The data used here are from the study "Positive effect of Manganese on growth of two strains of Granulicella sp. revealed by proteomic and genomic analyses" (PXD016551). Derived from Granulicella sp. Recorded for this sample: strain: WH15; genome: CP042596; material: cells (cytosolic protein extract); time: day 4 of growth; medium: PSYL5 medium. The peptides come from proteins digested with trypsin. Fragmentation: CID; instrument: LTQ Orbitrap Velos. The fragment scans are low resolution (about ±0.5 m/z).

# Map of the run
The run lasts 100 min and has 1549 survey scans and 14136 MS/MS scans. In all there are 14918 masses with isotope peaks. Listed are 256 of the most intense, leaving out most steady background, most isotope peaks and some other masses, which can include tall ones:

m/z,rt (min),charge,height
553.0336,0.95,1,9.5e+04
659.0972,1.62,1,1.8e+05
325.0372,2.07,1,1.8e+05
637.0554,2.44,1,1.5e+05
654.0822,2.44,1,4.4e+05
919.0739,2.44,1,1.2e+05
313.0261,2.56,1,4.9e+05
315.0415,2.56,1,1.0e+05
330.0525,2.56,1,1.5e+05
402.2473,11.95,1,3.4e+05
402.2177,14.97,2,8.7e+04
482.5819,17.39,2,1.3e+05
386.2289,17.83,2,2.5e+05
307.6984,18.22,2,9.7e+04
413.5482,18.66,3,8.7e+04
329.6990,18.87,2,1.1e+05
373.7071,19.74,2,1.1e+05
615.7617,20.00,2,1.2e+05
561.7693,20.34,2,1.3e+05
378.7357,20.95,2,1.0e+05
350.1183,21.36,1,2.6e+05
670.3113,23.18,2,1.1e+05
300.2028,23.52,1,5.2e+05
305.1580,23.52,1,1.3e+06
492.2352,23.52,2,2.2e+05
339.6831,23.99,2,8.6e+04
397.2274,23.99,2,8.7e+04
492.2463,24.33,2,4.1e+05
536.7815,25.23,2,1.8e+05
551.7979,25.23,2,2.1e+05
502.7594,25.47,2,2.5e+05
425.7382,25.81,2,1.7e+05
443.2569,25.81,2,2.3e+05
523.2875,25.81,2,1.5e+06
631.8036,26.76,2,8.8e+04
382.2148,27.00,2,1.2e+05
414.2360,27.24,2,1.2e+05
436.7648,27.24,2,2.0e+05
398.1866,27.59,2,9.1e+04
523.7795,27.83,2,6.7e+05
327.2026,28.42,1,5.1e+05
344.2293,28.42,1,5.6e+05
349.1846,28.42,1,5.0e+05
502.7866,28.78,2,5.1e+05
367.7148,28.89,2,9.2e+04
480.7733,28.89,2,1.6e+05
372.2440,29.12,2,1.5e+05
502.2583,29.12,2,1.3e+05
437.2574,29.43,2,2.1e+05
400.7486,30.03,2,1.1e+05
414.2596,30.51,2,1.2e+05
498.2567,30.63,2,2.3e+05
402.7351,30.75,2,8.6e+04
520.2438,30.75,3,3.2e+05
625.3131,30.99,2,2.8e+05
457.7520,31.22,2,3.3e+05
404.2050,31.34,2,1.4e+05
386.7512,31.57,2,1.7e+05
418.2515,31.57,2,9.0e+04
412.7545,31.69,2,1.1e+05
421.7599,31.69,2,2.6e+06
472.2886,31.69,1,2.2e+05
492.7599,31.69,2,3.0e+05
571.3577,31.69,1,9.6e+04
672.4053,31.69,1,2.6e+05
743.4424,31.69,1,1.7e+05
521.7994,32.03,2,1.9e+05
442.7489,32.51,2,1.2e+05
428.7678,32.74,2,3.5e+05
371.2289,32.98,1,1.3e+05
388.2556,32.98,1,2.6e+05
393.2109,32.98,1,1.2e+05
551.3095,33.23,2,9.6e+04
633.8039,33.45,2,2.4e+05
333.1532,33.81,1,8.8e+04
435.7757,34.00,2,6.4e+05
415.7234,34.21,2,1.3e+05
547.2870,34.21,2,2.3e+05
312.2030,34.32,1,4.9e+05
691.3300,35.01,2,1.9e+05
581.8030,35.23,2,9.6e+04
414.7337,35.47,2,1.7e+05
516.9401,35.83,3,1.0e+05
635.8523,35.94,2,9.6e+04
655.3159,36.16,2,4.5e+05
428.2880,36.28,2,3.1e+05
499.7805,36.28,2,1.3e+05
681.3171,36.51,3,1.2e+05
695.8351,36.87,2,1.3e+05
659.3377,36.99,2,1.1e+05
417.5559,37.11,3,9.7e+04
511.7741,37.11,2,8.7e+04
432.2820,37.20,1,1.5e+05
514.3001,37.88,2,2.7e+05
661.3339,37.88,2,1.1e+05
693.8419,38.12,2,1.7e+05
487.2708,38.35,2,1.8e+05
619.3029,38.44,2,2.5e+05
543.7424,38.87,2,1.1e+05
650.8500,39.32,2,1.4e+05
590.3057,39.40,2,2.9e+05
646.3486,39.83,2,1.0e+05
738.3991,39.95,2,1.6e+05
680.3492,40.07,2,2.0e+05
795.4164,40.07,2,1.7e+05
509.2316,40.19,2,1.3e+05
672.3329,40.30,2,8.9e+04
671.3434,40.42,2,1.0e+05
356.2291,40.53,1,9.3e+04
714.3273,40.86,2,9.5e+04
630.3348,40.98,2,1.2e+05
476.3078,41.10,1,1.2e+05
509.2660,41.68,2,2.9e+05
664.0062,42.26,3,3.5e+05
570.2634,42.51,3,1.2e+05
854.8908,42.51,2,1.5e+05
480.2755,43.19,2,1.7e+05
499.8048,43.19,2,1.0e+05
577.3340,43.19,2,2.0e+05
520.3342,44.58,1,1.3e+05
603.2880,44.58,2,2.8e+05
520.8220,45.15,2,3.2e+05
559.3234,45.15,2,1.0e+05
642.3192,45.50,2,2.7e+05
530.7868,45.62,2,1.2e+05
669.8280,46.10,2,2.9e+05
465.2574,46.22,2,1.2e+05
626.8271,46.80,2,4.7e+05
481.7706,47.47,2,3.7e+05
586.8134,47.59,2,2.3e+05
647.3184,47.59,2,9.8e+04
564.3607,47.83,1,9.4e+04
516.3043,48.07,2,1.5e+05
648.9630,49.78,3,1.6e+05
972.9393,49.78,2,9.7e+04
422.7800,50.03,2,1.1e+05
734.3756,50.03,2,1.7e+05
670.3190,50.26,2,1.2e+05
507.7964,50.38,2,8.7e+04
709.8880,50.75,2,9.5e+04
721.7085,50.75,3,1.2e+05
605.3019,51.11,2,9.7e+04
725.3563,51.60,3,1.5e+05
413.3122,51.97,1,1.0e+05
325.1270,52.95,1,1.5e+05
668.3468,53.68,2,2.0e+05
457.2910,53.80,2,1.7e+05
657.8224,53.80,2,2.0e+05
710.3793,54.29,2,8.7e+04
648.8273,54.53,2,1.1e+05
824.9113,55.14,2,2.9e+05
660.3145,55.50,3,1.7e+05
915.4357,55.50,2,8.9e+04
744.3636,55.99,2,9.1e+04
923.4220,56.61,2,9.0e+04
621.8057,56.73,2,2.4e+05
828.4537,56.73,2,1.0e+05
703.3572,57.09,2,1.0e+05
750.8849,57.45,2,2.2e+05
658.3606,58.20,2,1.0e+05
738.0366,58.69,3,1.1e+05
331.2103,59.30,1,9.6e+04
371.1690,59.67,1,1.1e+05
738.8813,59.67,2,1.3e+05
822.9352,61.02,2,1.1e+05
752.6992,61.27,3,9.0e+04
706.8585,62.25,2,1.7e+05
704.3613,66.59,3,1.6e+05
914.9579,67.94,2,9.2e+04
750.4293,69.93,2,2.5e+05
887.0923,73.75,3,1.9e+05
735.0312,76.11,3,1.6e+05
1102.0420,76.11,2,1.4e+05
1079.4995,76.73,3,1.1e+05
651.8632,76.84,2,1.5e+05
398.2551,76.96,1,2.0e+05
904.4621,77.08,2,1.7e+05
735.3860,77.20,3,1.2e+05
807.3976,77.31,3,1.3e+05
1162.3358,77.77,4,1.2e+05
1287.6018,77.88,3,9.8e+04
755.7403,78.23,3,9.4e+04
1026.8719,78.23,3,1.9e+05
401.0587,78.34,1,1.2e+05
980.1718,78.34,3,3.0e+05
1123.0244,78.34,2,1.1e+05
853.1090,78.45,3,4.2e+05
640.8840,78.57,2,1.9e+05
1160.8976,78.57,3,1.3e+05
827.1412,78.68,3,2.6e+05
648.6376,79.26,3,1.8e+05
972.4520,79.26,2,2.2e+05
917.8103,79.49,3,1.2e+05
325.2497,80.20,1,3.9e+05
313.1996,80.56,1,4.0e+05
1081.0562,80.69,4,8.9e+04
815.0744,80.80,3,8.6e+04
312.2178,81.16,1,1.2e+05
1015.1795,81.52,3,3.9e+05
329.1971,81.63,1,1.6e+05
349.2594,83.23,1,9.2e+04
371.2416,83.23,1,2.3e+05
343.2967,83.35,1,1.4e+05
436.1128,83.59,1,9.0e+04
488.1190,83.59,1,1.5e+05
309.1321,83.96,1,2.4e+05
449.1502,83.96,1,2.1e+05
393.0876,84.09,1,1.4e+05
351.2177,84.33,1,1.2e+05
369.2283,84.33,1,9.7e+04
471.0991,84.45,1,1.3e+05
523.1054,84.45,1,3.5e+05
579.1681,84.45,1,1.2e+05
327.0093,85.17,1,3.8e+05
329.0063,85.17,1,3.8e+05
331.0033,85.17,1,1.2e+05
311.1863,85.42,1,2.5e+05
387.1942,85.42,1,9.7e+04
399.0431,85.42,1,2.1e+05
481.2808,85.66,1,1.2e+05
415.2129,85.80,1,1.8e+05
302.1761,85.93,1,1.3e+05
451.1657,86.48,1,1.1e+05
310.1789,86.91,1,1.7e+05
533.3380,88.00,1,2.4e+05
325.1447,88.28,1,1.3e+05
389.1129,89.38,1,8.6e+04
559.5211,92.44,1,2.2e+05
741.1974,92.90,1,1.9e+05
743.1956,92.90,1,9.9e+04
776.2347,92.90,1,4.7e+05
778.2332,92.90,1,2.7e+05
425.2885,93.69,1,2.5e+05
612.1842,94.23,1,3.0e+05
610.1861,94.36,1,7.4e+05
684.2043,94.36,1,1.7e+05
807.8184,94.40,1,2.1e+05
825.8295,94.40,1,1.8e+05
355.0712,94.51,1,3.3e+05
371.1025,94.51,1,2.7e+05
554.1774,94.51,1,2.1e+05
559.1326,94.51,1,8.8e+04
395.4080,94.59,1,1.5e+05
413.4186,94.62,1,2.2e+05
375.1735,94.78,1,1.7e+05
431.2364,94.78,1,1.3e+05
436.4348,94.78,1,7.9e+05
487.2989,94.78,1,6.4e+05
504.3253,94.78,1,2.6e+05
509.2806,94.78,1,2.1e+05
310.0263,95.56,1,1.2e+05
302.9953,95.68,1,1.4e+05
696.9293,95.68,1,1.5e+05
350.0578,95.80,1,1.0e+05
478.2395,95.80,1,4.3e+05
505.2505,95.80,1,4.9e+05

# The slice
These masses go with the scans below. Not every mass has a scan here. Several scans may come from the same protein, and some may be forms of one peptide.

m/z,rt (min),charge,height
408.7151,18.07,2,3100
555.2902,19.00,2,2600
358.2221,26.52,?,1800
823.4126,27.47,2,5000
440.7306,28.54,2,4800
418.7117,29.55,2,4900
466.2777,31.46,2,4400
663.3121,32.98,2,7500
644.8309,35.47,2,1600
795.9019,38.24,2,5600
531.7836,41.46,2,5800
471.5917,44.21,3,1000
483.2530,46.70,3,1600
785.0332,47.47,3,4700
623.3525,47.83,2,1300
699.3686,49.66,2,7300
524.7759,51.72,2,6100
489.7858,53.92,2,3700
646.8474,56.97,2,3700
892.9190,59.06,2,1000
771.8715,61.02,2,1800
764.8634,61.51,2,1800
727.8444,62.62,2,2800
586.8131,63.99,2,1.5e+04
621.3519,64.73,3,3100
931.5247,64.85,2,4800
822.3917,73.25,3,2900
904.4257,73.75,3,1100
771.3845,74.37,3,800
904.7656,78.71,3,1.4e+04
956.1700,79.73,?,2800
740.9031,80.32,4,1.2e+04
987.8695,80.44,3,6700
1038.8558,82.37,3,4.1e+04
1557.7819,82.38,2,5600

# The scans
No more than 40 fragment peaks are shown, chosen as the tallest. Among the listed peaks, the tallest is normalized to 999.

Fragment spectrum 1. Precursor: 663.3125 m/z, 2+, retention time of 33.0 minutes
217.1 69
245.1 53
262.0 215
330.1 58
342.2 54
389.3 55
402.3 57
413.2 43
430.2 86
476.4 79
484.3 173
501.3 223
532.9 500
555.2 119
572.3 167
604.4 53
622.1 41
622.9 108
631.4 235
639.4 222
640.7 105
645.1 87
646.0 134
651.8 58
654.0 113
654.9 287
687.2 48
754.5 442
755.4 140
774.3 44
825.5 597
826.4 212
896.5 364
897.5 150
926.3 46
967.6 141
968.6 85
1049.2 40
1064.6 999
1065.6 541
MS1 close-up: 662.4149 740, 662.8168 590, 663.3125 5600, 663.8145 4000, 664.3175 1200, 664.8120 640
Shortlist:
1. M[+15.9949]NPAAADYSLTR - firm, 99%
Protein: Lon protease (lon, A0A4V1L5U8, Granulicella sibirica)
Peak labels: 245.1: b2-NH3 | 262.0: b2 | 342.2: b3-NH3 | 389.3: y3 | 402.3: a4 | 413.2: b4-NH3 | 430.2: b4 | 476.4: y4 | 484.3: b5-NH3 | 501.3: b5 | 532.9: y10++ | 555.2: b6-NH3 | 572.3: b6 | 639.4: y5 | 687.2: b7 | 754.5: y6 | 755.4: y6 M+1 | 825.5: y7 | 826.4: y7 M+1 | 896.5: y8 | 897.5: y8 M+1 | 967.6: y9 | 968.6: y9 M+1 | 1064.6: y10 | 1065.6: y10 M+1

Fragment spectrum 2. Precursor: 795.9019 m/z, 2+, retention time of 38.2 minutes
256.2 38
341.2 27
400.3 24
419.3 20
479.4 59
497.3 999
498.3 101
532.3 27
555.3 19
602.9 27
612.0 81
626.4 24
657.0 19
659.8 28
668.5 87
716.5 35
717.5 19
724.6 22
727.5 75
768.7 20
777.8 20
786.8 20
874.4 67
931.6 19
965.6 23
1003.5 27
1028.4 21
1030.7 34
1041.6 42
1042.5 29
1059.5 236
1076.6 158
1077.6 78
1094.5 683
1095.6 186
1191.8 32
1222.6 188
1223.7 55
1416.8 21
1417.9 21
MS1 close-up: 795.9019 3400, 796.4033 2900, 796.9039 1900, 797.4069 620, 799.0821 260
Shortlist:
1. AALIYGQM[+15.9949]TEPPGAR - firm, 99%
Protein: ATP synthase subunit beta (atpD, A0A7W7Z9G7, Granulicella aggregans)
Peak labels: 256.2: b3 | 341.2: a4 | 400.3: y4 | 479.4: y5-H2O | 497.3: y5 | 498.3: y5 M+1 | 532.3: b5 | 602.9: y11-H2O++ | 612.0: y11++ | 626.4: y6 | 668.5: y12++ | 727.5: y7 | 874.4: y8 | 965.6: b9 | 1041.6: y10-H2O | 1059.5: y10 | 1076.6: b10-H2O | 1094.5: b10 | 1095.6: b10 M+1 | 1222.6: y11 | 1223.7: y11 M+1 | 1416.8: b14 | 1417.9: b14 M+1

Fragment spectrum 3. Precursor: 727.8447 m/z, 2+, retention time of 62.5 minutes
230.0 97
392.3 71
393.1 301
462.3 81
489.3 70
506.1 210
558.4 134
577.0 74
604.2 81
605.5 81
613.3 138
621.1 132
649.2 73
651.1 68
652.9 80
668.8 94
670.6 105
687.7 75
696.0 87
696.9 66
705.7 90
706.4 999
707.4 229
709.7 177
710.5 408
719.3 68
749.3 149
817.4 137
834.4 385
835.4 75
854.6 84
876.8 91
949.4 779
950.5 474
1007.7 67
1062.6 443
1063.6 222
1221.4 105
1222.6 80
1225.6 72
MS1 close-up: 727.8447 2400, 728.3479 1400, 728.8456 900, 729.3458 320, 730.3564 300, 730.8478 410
Shortlist:
1. DNYLDQPFDLSK - firm, 99%
Protein: Lon protease (lon, A0A4V1L5U8, Granulicella sibirica)
Peak labels: 230.0: b2 | 393.1: b3 | 462.3: y4 | 489.3: b4-NH3 | 506.1: b4 | 604.2: b5-NH3 | 613.3: y10++ | 621.1: b5 | 670.6: y11++ | 706.4: y6 | 707.4: y6 M+1 | 749.3: b6 | 817.4: y7-NH3 | 834.4: y7 | 835.4: y7 M+1 | 949.4: y8 | 950.5: y8 M+1 | 1062.6: y9 | 1063.6: y9 M+1 | 1221.4: b10 | 1222.6: b10 M+1 | 1225.6: y10

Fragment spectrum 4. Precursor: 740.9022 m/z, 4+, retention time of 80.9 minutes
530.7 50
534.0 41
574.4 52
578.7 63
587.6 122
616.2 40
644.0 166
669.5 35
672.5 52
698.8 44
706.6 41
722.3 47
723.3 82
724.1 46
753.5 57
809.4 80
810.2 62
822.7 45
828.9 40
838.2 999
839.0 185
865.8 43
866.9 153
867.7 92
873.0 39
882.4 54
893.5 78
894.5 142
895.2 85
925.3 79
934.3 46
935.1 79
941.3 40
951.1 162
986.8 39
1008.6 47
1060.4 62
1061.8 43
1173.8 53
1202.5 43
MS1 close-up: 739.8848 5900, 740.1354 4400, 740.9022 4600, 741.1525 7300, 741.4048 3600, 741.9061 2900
Shortlist:
1. YKDLQDIIAILGIDELSEEDKITVAR - good, 90%
Protein: a variant or close relative of ATP synthase subunit beta (atpD, A0A7W7Z9G7, Granulicella aggregans)
Peak labels: 587.6: b10++ | 644.0: b11++ | 809.4: y14++ | 838.2: y15++ | 866.9: b23-H2O+++ | 894.5: y16++ | 951.1: y17++ or b17++

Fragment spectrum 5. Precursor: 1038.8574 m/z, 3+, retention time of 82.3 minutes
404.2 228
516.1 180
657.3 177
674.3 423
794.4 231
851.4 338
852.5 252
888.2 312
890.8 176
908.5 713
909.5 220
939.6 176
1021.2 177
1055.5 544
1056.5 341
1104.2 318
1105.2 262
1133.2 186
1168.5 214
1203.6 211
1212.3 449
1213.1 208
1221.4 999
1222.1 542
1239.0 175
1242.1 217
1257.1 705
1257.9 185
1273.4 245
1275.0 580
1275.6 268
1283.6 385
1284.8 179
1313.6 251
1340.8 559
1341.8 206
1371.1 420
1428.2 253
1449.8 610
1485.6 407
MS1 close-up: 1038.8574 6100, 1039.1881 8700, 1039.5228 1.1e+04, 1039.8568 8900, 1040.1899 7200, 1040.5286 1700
Shortlist:
1. EFVPIADLND[+14.0157]IVFTGWDIFGGNLYDAAK - speculative, 10%
2. EFVPIAD[+14.0157]LNDIVFTGWDIFGGNLYDAAK - speculative, 10%
3. E[+14.0157]FVPIADLNDIVFTGWDIFGGNLYDAAK - speculative, 10%
Protein: a variant or close relative of Myo-inositol-1-phosphate synthase (HDF16_002698, A0A7W8E3W0, Granulicella aggregans), if the peptide is right
Peak labels (first sequence): 404.2: y4 | 657.3: b6 | 794.4: y7 | 851.4: y8 | 888.2: y16++ | 908.5: y9 | 909.5: y9 M+1 | 1055.5: y10 | 1056.5: y10 M+1 | 1104.2: b19++ | 1168.5: y11 | 1275.0: b23++ | 1283.6: y12 | 1284.8: y12 M+1 | 1340.8: b12 | 1341.8: b12 M+1

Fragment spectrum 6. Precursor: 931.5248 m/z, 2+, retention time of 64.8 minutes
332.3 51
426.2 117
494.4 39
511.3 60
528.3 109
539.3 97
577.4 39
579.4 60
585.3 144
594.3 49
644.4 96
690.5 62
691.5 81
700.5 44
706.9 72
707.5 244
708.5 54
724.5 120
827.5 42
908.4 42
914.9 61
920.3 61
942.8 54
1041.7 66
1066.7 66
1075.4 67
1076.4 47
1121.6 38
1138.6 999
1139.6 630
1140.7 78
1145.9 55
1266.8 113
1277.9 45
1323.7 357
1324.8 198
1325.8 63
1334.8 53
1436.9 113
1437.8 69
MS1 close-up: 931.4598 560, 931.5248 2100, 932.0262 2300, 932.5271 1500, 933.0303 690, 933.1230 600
Shortlist:
1. VLNVLGQPVDELGPVNAK - firm, 99%
Protein: a variant or close relative of ATP synthase subunit beta (atpD, A0A7W7Z9G7, Granulicella aggregans)
Peak labels: 332.3: y3 | 426.2: b4 | 528.3: y5 | 539.3: b5 | 579.4: b6-NH3 | 585.3: y6 | 707.5: b7-NH3 | 708.5: b7-NH3 M+1 | 724.5: b7 | 827.5: y8 | 1041.7: y10 | 1121.6: y11-NH3 | 1138.6: y11 | 1139.6: y11 M+1 | 1266.8: y12 | 1277.9: b12 | 1323.7: y13 | 1324.8: y13 M+1 | 1334.8: b13 | 1436.9: y14 | 1437.8: y14 M+1

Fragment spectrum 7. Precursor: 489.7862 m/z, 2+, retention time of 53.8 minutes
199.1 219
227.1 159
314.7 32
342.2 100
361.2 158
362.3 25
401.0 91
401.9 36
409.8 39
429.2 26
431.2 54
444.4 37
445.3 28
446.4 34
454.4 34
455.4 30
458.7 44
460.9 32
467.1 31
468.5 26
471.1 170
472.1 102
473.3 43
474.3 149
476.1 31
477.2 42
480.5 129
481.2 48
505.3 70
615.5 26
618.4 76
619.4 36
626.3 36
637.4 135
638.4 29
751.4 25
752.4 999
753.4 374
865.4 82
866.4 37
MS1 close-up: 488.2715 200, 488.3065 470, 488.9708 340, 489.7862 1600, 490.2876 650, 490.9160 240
Shortlist:
1. ILDYLSVR - firm, 99%
Protein: Lon protease (lon, A0A4V1L5U8, Granulicella sibirica)
Peak labels: 199.1: a2 | 227.1: b2 | 342.2: b3 | 361.2: y3 | 362.3: y3 M+1 | 474.3: y4 | 505.3: b4 | 618.4: b5 | 637.4: y5 | 638.4: y5 M+1 | 752.4: y6 | 753.4: y6 M+1 | 865.4: y7 | 866.4: y7 M+1

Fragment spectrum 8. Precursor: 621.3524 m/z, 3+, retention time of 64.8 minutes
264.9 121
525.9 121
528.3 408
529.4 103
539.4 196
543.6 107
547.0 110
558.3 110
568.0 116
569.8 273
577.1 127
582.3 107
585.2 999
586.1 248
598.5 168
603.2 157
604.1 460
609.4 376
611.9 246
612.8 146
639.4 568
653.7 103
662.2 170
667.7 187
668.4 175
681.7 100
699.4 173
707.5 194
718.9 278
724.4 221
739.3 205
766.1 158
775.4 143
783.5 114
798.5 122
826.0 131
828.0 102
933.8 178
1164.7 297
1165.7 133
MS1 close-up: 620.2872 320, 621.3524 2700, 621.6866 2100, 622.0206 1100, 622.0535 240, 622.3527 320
Same neutral mass as scan 6, at another charge and at about the same time. Recurring here: that scan's b5, b7, y5 and y6.
Shortlist:
1. VLNVLGQPVDELGPVNAK - good, 90%
Protein: a variant or close relative of ATP synthase subunit beta (atpD, A0A7W7Z9G7, Granulicella aggregans)
Peak labels: 264.9: y5++ | 528.3: y5 | 529.4: y5 M+1 | 539.4: b5 | 569.8: y11++ | 585.2: y6 | 586.1: y6 M+1 | 639.4: b12++ | 662.2: y13++ | 667.7: b13++ | 718.9: y14++ | 724.4: b7 | 766.1: b15++ | 1164.7: b11 | 1165.7: b11 M+1

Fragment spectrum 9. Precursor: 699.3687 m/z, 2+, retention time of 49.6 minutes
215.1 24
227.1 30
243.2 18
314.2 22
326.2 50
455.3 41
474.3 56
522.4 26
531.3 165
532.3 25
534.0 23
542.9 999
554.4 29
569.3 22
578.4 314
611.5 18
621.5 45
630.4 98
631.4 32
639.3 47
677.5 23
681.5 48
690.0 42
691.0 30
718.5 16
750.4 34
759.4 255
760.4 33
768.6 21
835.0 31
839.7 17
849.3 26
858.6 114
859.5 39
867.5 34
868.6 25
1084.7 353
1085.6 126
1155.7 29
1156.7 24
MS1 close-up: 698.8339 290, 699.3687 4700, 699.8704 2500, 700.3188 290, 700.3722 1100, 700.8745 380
Shortlist:
1. ELAPEVEVGGELR - firm, 99%
Protein: Transcription termination/antitermination protein NusA (nusA, A0A4Q0SWY9, Granulicella sibirica)
Peak labels: 215.1: a2 | 243.2: b2 | 314.2: b3 | 474.3: y4 | 522.4: b5-H2O | 531.3: y5 | 532.3: y5 M+1 | 542.9: y10++ | 569.3: y11-H2O++ | 578.4: y11++ | 621.5: b6-H2O | 630.4: y6 | 631.4: y6 M+1 | 639.3: b6 | 750.4: b7-H2O | 759.4: y7 | 760.4: y7 M+1 | 768.6: b7 | 858.6: y8 | 859.5: y8 M+1 | 867.5: b8 | 1084.7: y10 | 1085.6: y10 M+1 | 1155.7: y11 | 1156.7: y11 M+1

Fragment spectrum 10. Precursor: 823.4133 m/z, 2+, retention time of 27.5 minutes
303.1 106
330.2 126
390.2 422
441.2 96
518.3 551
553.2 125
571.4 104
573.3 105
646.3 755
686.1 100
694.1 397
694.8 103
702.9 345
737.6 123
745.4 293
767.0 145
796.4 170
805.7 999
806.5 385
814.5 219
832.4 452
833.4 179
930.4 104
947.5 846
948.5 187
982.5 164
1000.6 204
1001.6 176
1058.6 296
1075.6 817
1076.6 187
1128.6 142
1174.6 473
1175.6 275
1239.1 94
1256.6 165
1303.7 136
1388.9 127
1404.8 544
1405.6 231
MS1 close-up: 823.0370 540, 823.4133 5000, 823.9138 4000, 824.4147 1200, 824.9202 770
Shortlist:
1. IQTEVQDSVQQSQR - firm, 99%
Protein: Lon protease (lon, A0A4V1L5U8, Granulicella sibirica)
Peak labels: 303.1: y2 | 390.2: y3 | 518.3: y4 | 553.2: b5-H2O | 571.4: b5 | 646.3: y5 | 702.9: y12++ | 745.4: y6 | 767.0: y13++ | 796.4: b7-H2O | 832.4: y7 | 833.4: y7 M+1 | 930.4: y8-NH3 | 947.5: y8 | 948.5: y8 M+1 | 982.5: b9-H2O | 1000.6: b9 | 1058.6: y9-NH3 | 1075.6: y9 | 1076.6: y9 M+1 | 1128.6: b10 | 1174.6: y10 | 1175.6: y10 M+1 | 1256.6: b11 | 1303.7: y11 | 1404.8: y12 | 1405.6: y12 M+1

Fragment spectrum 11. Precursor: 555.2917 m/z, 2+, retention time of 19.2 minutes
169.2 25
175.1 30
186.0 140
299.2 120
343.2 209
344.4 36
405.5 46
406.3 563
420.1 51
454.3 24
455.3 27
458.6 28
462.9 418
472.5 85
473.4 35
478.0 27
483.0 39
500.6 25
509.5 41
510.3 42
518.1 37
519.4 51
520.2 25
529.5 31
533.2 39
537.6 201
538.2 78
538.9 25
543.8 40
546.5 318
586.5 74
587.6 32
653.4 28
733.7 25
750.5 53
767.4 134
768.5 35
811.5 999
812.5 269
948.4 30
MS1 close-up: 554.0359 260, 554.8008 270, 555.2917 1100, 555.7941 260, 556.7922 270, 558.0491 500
Shortlist:
1. ANLPQNEPAR - firm, 99%
Protein: Isoleucine--tRNA ligase (ileS, A0A7W7ZCX9, Granulicella aggregans)
Peak labels: 169.2: b2-NH3 | 175.1: y1 | 186.0: b2 | 299.2: b3 | 343.2: y3 | 406.3: y7++ | 455.3: y4-NH3 | 462.9: y8++ | 472.5: y4 | 473.4: y4 M+1 | 546.5: precursor-H2O++ | 586.5: y5 | 587.6: y5 M+1 | 750.5: b7-NH3 | 767.4: b7 | 768.5: b7 M+1 | 811.5: y7 | 812.5: y7 M+1

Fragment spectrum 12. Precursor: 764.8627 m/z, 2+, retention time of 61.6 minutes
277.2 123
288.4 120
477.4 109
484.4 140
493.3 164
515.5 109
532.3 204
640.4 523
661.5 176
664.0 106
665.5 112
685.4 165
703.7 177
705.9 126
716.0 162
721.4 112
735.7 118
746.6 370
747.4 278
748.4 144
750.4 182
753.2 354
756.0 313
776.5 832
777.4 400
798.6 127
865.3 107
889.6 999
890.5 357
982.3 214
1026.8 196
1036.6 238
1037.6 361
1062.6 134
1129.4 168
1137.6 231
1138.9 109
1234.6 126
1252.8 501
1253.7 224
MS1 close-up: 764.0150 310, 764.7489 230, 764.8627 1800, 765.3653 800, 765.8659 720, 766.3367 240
Shortlist:
1. IYDTFIDEDELR - firm, 99%
Protein: Deoxyhypusine synthase-like protein (HDF16_000380, A0A7W8E1W1, Granulicella aggregans)
Peak labels: 277.2: b2 | 288.4: y2 | 493.3: b4 | 532.3: y4 | 640.4: b5 | 661.5: y5 | 756.0: precursor-H2O++ | 776.5: y6 | 777.4: y6 M+1 | 889.6: y7 | 890.5: y7 M+1 | 1036.6: y8 | 1137.6: y9 | 1234.6: y10-H2O | 1252.8: y10 | 1253.7: y10 M+1

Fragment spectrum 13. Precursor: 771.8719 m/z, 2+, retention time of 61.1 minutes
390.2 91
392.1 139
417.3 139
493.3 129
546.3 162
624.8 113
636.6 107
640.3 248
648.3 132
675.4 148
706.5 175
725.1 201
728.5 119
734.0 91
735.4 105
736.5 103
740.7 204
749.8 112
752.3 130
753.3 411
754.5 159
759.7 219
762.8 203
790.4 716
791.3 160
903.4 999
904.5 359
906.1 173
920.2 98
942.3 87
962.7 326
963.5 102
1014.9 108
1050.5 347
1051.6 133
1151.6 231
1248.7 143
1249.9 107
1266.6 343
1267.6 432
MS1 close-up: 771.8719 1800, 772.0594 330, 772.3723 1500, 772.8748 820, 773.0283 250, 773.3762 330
Shortlist:
1. IYDTFIDEEELR - firm, 99%
Protein: a variant or close relative of Deoxyhypusine synthase-like protein (HDF16_000380, A0A7W8E1W1, Granulicella aggregans)
Peak labels: 392.1: b3 | 417.3: y3 | 493.3: b4 | 546.3: y4 | 640.3: b5 | 675.4: y5 | 706.5: y11-H2O++ | 735.4: b6-H2O | 753.3: b6 | 754.5: b6 M+1 | 762.8: precursor-H2O++ | 790.4: y6 | 791.3: y6 M+1 | 903.4: y7 | 904.5: y7 M+1 | 1050.5: y8 | 1051.6: y8 M+1 | 1151.6: y9 | 1266.6: y10

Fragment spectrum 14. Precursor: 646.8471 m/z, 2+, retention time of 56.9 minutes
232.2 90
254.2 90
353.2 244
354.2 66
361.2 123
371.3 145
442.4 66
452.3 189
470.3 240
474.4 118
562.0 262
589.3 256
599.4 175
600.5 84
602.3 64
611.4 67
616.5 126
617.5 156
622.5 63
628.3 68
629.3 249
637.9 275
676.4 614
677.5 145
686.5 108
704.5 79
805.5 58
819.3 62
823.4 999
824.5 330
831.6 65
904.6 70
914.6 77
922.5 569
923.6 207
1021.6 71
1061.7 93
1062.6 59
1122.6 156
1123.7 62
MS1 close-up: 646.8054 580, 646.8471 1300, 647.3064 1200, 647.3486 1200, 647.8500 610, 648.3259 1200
Shortlist:
1. AVTVVFSDLEGR - firm, 99%
Protein: Glutamine synthetase (GRAN_3222, A0A4Q0SYR8, Granulicella sibirica)
Peak labels: 232.2: y2 | 254.2: b3-H2O | 353.2: b4-H2O | 354.2: b4-H2O M+1 | 361.2: y3 | 371.3: b4 | 442.4: a5 | 452.3: b5-H2O | 470.3: b5 | 474.4: y4 | 562.0: y10++ | 589.3: y5 | 599.4: b6-H2O | 600.5: b6-H2O M+1 | 602.3: y11-H2O++ | 611.4: y11++ | 617.5: b6 | 637.9: precursor-H2O++ | 676.4: y6 | 677.5: y6 M+1 | 704.5: b7 | 805.5: y7-H2O | 823.4: y7 | 824.5: y7 M+1 | 914.6: b9-H2O | 922.5: y8 | 923.6: y8 M+1 | 1021.6: y9 | 1061.7: b10 | 1062.6: b10 M+1 | 1122.6: y10 | 1123.7: y10 M+1

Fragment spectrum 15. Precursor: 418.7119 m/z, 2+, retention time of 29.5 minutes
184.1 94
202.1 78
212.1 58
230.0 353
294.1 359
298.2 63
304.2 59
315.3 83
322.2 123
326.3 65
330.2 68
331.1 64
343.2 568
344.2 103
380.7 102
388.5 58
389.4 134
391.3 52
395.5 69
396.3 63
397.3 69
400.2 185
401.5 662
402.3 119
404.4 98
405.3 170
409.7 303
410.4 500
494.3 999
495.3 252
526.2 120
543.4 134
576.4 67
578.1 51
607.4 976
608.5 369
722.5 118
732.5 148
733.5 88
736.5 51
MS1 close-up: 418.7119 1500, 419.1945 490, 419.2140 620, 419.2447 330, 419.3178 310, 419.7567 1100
Shortlist:
1. NDIAEFK - fair, 70%
Protein: Myo-inositol-1-phosphate synthase (HDF16_002698, A0A7W8E3W0, Granulicella aggregans), if the peptide is right
Peak labels: 202.1: a2 | 212.1: b2-H2O | 230.0: b2 | 294.1: y2 | 304.2: y5++ | 315.3: a3 | 326.3: b3-NH3 | 343.2: b3 | 397.3: b4-NH3 | 405.3: y3-H2O | 409.7: precursor-H2O++ | 494.3: y4 | 495.3: y4 M+1 | 526.2: b5-NH3 | 543.4: b5 | 607.4: y5 | 608.5: y5 M+1 | 722.5: y6

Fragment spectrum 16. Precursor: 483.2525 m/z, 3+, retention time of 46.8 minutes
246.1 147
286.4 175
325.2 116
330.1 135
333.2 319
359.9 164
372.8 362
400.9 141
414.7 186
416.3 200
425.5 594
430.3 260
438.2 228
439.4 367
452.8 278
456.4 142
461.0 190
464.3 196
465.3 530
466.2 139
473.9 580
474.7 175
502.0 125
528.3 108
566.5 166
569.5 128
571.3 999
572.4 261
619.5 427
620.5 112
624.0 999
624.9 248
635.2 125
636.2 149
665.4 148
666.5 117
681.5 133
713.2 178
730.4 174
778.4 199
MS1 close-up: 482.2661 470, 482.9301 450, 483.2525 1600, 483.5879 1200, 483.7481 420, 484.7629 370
Shortlist:
1. SNDEGKVFPLDVK - firm, 99%
Protein: Co-chaperonin GroES (groES, A0A4Q0T2Y8, Granulicella sibirica)
Peak labels: 246.1: y2 | 286.4: y5++ | 359.9: y6++ | 430.3: b8-H2O++ | 439.4: b8++ | 456.4: y4-H2O | 502.0: y9++ | 566.5: y10++ | 571.3: y5 | 572.4: y5 M+1 | 624.0: y11++ | 730.4: b7

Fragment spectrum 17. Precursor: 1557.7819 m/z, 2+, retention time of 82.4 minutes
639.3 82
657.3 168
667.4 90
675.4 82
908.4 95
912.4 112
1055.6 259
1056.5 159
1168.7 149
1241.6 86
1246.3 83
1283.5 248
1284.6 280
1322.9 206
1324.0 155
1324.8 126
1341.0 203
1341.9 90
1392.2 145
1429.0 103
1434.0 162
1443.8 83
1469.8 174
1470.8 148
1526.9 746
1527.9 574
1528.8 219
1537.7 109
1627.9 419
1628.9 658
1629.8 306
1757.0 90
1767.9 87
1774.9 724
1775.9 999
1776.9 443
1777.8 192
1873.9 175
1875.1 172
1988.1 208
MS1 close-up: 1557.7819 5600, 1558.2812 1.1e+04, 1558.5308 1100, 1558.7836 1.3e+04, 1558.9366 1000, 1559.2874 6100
Shortlist: no peptide assigned

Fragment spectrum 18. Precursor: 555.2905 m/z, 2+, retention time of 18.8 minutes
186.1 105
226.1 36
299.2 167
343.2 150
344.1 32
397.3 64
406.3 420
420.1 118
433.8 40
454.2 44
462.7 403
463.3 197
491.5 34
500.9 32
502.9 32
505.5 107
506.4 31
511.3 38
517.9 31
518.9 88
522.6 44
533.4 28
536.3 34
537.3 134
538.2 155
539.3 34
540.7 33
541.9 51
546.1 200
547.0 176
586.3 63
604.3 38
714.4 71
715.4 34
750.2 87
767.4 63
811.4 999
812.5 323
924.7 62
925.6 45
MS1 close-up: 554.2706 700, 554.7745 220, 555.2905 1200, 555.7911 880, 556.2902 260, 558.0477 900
The same precursor as scan 11 and at about the same time. Shared peaks include scan 11's b2, b3, b7, y3, y5, y7, y7++ and y8++.
Shortlist:
1. ANLPQNEPAR - firm, 99%
Protein: Isoleucine--tRNA ligase (ileS, A0A7W7ZCX9, Granulicella aggregans)
Peak labels: 186.1: b2 | 299.2: b3 | 343.2: y3 | 406.3: y7++ | 462.7: y8++ | 546.1: precursor-H2O++ | 586.3: y5 | 714.4: y6 | 715.4: y6 M+1 | 767.4: b7 | 811.4: y7 | 812.5: y7 M+1

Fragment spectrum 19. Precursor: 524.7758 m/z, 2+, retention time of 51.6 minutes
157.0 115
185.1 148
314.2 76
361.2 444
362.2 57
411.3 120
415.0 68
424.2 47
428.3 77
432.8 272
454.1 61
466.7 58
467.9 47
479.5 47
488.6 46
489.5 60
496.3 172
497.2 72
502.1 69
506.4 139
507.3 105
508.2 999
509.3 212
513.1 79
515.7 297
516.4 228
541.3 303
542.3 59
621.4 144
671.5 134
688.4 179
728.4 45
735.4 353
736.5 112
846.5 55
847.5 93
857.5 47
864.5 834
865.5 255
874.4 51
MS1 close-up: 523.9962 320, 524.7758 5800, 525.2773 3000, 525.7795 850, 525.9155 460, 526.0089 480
Shortlist: no reliable match

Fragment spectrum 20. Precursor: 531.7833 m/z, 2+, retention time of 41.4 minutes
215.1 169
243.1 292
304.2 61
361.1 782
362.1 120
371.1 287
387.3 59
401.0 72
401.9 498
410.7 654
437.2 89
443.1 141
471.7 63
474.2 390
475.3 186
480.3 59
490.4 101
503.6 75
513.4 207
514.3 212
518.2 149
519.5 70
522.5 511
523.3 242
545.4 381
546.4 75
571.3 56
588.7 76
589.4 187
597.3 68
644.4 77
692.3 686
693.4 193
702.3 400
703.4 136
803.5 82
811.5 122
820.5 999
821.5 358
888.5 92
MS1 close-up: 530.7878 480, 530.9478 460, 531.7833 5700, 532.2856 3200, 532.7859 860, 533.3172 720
Shortlist: no confident match

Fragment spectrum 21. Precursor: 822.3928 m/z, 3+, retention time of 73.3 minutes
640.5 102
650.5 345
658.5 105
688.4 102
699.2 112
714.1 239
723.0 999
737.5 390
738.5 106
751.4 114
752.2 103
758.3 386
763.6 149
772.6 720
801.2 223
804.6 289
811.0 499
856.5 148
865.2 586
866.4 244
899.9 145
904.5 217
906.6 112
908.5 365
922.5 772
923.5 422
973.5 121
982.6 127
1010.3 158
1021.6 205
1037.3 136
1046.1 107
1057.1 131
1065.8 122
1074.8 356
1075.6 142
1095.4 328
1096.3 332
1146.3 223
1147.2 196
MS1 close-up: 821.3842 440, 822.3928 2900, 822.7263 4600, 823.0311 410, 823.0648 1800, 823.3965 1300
Shortlist:
1. FGLEDGSEHTLEEVGQSFQVTR - firm, 99%
Protein: RNA polymerase sigma factor SigA (sigA, A0A7W7ZEH0, Granulicella aggregans)
Peak labels: 640.5: y11++ | 650.5: y5 | 658.5: b12++ | 714.1: b13-H2O++ | 723.0: b13++ | 737.5: y6 | 738.5: y6 M+1 | 763.6: b14-H2O++ | 772.6: b14++ | 801.2: b15++ | 865.2: b16++ | 904.5: y8-H2O | 908.5: b17++ | 922.5: y8 | 923.5: y8 M+1 | 1010.3: y18++ | 1021.6: y9 | 1046.1: b19++ | 1074.8: y19++ | 1095.4: b20++ | 1146.3: b21++

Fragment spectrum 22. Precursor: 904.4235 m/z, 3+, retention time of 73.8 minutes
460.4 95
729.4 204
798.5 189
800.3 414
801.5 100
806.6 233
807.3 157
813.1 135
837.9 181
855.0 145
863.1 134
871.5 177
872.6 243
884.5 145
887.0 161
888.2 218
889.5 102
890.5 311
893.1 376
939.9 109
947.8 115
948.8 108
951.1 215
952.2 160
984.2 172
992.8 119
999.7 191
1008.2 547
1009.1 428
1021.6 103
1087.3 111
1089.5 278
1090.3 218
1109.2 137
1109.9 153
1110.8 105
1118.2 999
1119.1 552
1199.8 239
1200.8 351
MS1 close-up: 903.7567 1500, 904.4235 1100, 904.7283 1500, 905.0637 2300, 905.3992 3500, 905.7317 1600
Shortlist: unidentified

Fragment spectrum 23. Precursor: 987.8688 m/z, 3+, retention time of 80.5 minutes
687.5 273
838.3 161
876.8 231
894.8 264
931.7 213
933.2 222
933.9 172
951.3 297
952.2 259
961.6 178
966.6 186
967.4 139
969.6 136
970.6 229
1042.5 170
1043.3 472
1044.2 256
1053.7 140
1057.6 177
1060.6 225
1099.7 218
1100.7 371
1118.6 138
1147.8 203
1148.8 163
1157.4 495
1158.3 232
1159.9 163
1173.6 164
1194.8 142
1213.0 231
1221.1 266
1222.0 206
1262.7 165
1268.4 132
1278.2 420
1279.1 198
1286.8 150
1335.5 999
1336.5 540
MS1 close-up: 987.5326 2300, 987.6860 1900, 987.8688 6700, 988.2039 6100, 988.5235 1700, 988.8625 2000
Shortlist:
1. YKDLQDIIAILGIDELSEEDKITVAR picked at isotope +1 - firm, 99%
Protein: a variant or close relative of ATP synthase subunit beta (atpD, A0A7W7Z9G7, Granulicella aggregans)
Peak labels: 687.5: y6 | 838.3: y15++ | 894.8: y16++ | 931.7: y8 | 951.3: y17++ or b17++ | 961.6: a8 | 1043.3: y19++ | 1060.6: y9 or b9 | 1099.7: y20++ | 1147.8: y10 | 1148.8: y10 M+1 | 1157.4: y21++ | 1173.6: b10 | 1278.2: y23++ | 1286.8: b11 | 1335.5: y24++

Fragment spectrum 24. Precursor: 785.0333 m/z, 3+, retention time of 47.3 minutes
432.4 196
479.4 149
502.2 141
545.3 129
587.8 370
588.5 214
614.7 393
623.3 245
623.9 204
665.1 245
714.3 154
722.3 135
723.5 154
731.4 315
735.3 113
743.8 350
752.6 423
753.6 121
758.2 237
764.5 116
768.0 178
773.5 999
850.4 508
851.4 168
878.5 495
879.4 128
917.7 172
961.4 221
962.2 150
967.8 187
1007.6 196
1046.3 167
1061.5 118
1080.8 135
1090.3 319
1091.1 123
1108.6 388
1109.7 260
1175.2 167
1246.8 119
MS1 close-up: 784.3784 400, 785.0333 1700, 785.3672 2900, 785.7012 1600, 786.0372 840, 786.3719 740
Shortlist:
1. M[+15.9949]PSAVGYQPNLATEM[+15.9949]GELQER - firm, 99%
Protein: ATP synthase subunit beta (atpD, A0A7W7Z9G7, Granulicella aggregans)
Peak labels: 432.4: y3 | 502.2: b5 | 545.3: y4 | 587.8: b11++ | 614.7: b12-H2O++ | 623.3: b12++ | 665.1: b13-H2O++ | 722.3: b7 | 731.4: y6 | 752.6: y13++ | 850.4: b8 | 851.4: b8 M+1 | 878.5: y7 | 879.4: y7 M+1 | 917.7: y16-H2O++ | 961.4: b18++ | 1007.6: y8 | 1046.3: y19-H2O++ | 1061.5: b10 | 1090.3: b20++ | 1108.6: y9 | 1109.7: y9 M+1

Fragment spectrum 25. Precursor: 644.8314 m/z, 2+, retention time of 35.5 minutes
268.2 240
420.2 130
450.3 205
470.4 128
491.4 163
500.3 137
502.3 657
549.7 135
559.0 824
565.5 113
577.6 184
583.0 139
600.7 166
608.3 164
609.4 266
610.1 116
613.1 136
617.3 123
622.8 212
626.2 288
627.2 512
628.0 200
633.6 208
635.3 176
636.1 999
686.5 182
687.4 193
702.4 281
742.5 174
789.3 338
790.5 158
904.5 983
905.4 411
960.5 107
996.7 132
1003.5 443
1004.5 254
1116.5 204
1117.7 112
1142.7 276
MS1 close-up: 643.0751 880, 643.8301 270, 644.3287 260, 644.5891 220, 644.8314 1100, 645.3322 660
Shortlist:
1. ATIVDSHDGFVK - firm, 99%
Protein: Dihydrolipoyl dehydrogenase (GRAN_1815, A0A4Q0T452, Granulicella sibirica)
Peak labels: 268.2: b3-H2O | 450.3: y4 | 500.3: b5 | 502.3: y9++ | 559.0: y10++ | 565.5: y5 | 609.4: y11++ | 636.1: precursor-H2O++ | 702.4: y6 | 789.3: y7 | 904.5: y8 | 905.4: y8 M+1 | 1003.5: y9 | 1004.5: y9 M+1 | 1116.5: y10 | 1142.7: b11

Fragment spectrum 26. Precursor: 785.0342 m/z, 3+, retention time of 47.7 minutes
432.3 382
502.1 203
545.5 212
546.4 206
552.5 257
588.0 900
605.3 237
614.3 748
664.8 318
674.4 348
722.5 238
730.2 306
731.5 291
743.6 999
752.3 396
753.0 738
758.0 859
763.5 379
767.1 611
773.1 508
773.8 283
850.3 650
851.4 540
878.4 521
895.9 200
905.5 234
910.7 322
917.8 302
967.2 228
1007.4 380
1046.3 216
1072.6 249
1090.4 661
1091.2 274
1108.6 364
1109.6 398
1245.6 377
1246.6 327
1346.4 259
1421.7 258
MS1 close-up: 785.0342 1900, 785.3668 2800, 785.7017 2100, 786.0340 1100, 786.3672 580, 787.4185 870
The same precursor as scan 24 and at about the same time. The peaks in common include that scan's b11++, b20++, y3, y4, y7, y8, y9 and y13++.
Shortlist:
1. M[+15.9949]PSAVGYQPNLATEM[+15.9949]GELQER - firm, 99%
Protein: ATP synthase subunit beta (atpD, A0A7W7Z9G7, Granulicella aggregans)
Peak labels: 432.3: y3 | 502.1: b5 | 545.5: y4 | 588.0: b11++ | 614.3: b12-H2O++ | 664.8: b13-H2O++ | 674.4: y5 | 722.5: b7 | 752.3: y13++ | 850.3: b8 | 878.4: y7 | 895.9: b17-H2O++ | 967.2: y17-H2O++ | 1007.4: y8 | 1046.3: y19-H2O++ | 1090.4: b20++ | 1108.6: y9 | 1245.6: b12 | 1246.6: b12 M+1

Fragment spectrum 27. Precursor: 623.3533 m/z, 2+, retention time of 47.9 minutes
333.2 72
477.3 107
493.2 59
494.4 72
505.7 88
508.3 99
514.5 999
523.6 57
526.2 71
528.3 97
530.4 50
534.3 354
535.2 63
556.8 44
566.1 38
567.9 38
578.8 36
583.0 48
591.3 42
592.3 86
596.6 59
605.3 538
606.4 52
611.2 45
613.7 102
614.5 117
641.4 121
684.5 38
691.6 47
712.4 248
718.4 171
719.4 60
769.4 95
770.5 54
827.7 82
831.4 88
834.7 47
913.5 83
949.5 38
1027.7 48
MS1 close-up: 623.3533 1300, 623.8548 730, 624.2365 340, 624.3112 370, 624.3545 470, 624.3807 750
Shortlist:
1. FAPVILAGGSGTR - firm, 99%
Protein: mannose-1-phosphate guanylyltransferase (HDF16_000587, A0A7W7Z9X2, Granulicella aggregans)
Peak labels: 333.2: y3 | 477.3: y5 | 514.5: y11++ | 528.3: b5 | 534.3: y6 | 535.2: y6 M+1 | 605.3: y7 | 606.4: y7 M+1 | 614.5: precursor-H2O++ | 641.4: b6 | 684.5: a7 | 712.4: b7 | 718.4: y8 | 719.4: y8 M+1 | 769.4: b8 | 770.5: b8 M+1 | 831.4: y9 | 913.5: b10

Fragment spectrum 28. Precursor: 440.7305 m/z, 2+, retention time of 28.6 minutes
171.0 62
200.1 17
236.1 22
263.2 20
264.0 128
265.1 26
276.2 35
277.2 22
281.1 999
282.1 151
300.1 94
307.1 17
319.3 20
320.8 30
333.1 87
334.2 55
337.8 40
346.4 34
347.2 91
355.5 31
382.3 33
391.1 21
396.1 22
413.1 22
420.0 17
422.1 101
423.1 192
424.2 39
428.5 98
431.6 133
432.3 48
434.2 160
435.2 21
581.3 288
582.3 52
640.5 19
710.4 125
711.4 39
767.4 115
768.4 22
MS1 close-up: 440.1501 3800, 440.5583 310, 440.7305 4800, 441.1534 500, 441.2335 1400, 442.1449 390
Shortlist:
1. LGEFSATR - firm, 99%
Protein: Small ribosomal subunit protein uS19 (rpsS, A0A7W7ZA24, Granulicella aggregans)
Peak labels: 171.0: b2 | 276.2: y2 | 300.1: b3 | 347.2: y3 | 431.6: precursor-H2O++ | 434.2: y4 | 435.2: y4 M+1 | 581.3: y5 | 582.3: y5 M+1 | 710.4: y6 | 711.4: y6 M+1 | 767.4: y7 | 768.4: y7 M+1

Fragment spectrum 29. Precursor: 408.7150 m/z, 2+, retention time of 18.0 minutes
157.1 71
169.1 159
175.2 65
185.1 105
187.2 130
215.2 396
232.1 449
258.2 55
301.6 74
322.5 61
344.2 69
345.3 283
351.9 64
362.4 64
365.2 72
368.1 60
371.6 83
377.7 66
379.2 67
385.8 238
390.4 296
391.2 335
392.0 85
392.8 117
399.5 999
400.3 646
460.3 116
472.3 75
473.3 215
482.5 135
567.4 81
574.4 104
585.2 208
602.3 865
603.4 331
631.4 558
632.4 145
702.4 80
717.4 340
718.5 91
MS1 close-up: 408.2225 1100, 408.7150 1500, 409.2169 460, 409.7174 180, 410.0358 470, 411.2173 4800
Shortlist:
1. VDEQLGR - firm, 99%
Protein: Isoleucine--tRNA ligase (ileS, A0A7W7ZCX9, Granulicella aggregans)
Peak labels: 157.1: y1-H2O | 175.2: y1 | 187.2: a2 | 215.2: b2 | 232.1: y2 | 344.2: b3 | 345.3: y3 | 399.5: precursor-H2O++ | 472.3: b4 | 473.3: y4 | 567.4: b5-H2O | 602.3: y5 | 603.4: y5 M+1 | 717.4: y6 | 718.5: y6 M+1

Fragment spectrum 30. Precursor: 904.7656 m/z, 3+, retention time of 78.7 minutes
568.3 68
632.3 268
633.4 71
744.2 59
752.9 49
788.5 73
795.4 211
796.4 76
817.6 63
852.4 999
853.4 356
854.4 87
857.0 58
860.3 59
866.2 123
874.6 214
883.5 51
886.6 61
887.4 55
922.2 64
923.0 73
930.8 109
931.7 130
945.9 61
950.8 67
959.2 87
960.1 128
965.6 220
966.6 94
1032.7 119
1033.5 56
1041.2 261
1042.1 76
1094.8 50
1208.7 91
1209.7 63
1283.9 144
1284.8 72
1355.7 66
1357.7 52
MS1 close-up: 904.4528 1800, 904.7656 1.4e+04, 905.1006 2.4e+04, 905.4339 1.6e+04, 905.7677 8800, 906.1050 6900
Shortlist:
1. GDNKEGWDNIDIFGWLGYPM[+15.9949]QLK - good, 90%
Protein: Myo-inositol-1-phosphate synthase (HDF16_002698, A0A7W8E3W0, Granulicella aggregans)
Peak labels: 632.3: y5 | 633.4: y5 M+1 | 752.9: b13++ | 795.4: y6 | 796.4: y6 M+1 | 852.4: y7 | 853.4: y7 M+1 | 874.6: b15++ | 930.8: b16++ | 965.6: y8 | 966.6: y8 M+1 | 1041.2: b18++ | 1208.7: y10 | 1209.7: y10 M+1 | 1283.9: b22++ | 1355.7: y11 | 1357.7: b12

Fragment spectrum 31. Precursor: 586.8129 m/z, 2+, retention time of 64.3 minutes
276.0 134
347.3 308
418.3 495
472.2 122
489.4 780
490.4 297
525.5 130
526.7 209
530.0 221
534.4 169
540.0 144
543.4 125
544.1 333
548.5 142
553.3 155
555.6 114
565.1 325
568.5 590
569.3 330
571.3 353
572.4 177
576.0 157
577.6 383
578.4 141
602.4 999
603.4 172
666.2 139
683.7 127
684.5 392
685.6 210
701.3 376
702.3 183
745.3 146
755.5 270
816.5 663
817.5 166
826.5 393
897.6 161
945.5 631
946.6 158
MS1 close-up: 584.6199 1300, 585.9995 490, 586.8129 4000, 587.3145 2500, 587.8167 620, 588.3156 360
Shortlist:
1. GGIEDVIAAAEK - tentative, 50%
2. GGIEDVLAAAEK - tentative, 50%
Protein: ATP synthase subunit beta (atpD, A0A7W7Z9G7, Granulicella aggregans)
Peak labels (first sequence): 347.3: y3 | 418.3: y4 | 472.2: b5 | 489.4: y5 | 490.4: y5 M+1 | 530.0: y10++ | 553.3: b6-H2O | 571.3: b6 | 572.4: b6 M+1 | 577.6: precursor-H2O++ | 602.4: y6 | 603.4: y6 M+1 | 684.5: b7 | 685.6: b7 M+1 | 701.3: y7 | 702.3: y7 M+1 | 755.5: b8 | 816.5: y8 | 817.5: y8 M+1 | 826.5: b9 | 897.6: b10 | 945.5: y9 | 946.6: y9 M+1

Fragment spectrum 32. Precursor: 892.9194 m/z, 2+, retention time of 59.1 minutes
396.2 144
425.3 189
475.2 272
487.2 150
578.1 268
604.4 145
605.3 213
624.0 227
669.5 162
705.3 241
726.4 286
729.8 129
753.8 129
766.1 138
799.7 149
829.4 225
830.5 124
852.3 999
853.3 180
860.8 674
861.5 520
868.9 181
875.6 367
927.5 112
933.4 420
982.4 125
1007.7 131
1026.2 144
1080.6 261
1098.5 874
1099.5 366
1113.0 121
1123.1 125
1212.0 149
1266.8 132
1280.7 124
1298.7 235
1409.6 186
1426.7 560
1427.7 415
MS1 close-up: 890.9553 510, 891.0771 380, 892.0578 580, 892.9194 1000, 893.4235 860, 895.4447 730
Shortlist:
1. M[+15.9949]PNQSLFVFTEGNER - firm, 99%
Protein: Lon protease (lon, A0A4V1L5U8, Granulicella sibirica)
Peak labels: 475.2: y4 | 487.2: b4 | 604.4: y5 | 705.3: y6 | 852.3: y7 | 853.3: y7 M+1 | 933.4: b8 | 1080.6: b9 | 1098.5: y9 | 1099.5: y9 M+1 | 1280.7: y11-H2O | 1298.7: y11 | 1409.6: y12-NH3 | 1426.7: y12 | 1427.7: y12 M+1

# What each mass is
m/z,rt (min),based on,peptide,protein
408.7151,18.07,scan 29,VDEQLGR,ileS
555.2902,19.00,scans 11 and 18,ANLPQNEPAR,ileS
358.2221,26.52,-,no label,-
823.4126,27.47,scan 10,IQTEVQDSVQQSQR,lon
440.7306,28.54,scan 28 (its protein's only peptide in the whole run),LGEFSATR,rpsS (rests on one peptide)
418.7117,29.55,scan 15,NDIAEFK (uncertain),"Myo-inositol-1-phosphate synthase (A0A7W8E3W0), if the peptide is right"
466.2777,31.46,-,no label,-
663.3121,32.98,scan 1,M[+15.9949]NPAAADYSLTR,lon
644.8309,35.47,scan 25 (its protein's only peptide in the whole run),ATIVDSHDGFVK,Dihydrolipoyl dehydrogenase (A0A4Q0T452) (rests on one peptide)
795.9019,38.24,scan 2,AALIYGQM[+15.9949]TEPPGAR,atpD
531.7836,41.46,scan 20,no label,-
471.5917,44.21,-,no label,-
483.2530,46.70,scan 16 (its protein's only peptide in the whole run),SNDEGKVFPLDVK,groES (rests on one peptide)
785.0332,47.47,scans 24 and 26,M[+15.9949]PSAVGYQPNLATEM[+15.9949]GELQER,atpD
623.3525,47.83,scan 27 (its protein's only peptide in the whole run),FAPVILAGGSGTR,mannose-1-phosphate guanylyltransferase (A0A7W7Z9X2) (rests on one peptide)
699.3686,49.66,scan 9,ELAPEVEVGGELR,nusA
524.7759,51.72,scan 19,no label,-
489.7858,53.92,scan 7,ILDYLSVR,lon
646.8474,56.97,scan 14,AVTVVFSDLEGR,Glutamine synthetase (A0A4Q0SYR8)
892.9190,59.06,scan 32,M[+15.9949]PNQSLFVFTEGNER,lon
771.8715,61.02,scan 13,IYDTFIDEEELR,a variant or close relative of Deoxyhypusine synthase-like protein (A0A7W8E1W1)
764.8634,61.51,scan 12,IYDTFIDEDELR,Deoxyhypusine synthase-like protein (A0A7W8E1W1)
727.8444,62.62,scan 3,DNYLDQPFDLSK,lon
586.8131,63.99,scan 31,GGIEDVIAAAEK (I or L uncertain),atpD
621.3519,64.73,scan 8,VLNVLGQPVDELGPVNAK,a variant or close relative of atpD
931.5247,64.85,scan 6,VLNVLGQPVDELGPVNAK,a variant or close relative of atpD
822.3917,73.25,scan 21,FGLEDGSEHTLEEVGQSFQVTR,sigA
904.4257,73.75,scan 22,no label,-
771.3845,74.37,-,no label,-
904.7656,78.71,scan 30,GDNKEGWDNIDIFGWLGYPM[+15.9949]QLK,Myo-inositol-1-phosphate synthase (A0A7W8E3W0)
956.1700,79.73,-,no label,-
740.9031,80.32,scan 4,YKDLQDIIAILGIDELSEEDKITVAR,a variant or close relative of atpD
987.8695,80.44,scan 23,YKDLQDIIAILGIDELSEEDKITVAR picked at isotope +1,a variant or close relative of atpD
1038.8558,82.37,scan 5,EFVPIADLND[+14.0157]IVFTGWDIFGGNLYDAAK (only a guess),"a variant or close relative of Myo-inositol-1-phosphate synthase (A0A7W8E3W0), if the peptide is right"
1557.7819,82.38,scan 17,no label,-

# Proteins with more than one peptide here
- Scans 1, 3, 7, 10 and 32: 5 peptides of Lon protease (lon, A0A4V1L5U8, Granulicella sibirica). These scans cover residues 96-110, 228-241, 296-307, 349-356 and 469-480 of its 811 residues.
- Scans 2, 4, 6, 8, 23, 24, 26 and 31: 5 peptides of ATP synthase subunit beta (atpD, A0A7W7Z9G7, Granulicella aggregans) or of its close relatives.
- Scans 11, 18 and 29: 2 peptides of Isoleucine--tRNA ligase (ileS, A0A7W7ZCX9, Granulicella aggregans). These scans cover residues 29-38 and 116-122 of its 982 residues.
- Scans 12 and 13: 2 peptides of Deoxyhypusine synthase-like protein (HDF16_000380, A0A7W8E1W1, Granulicella aggregans) or of its close relatives.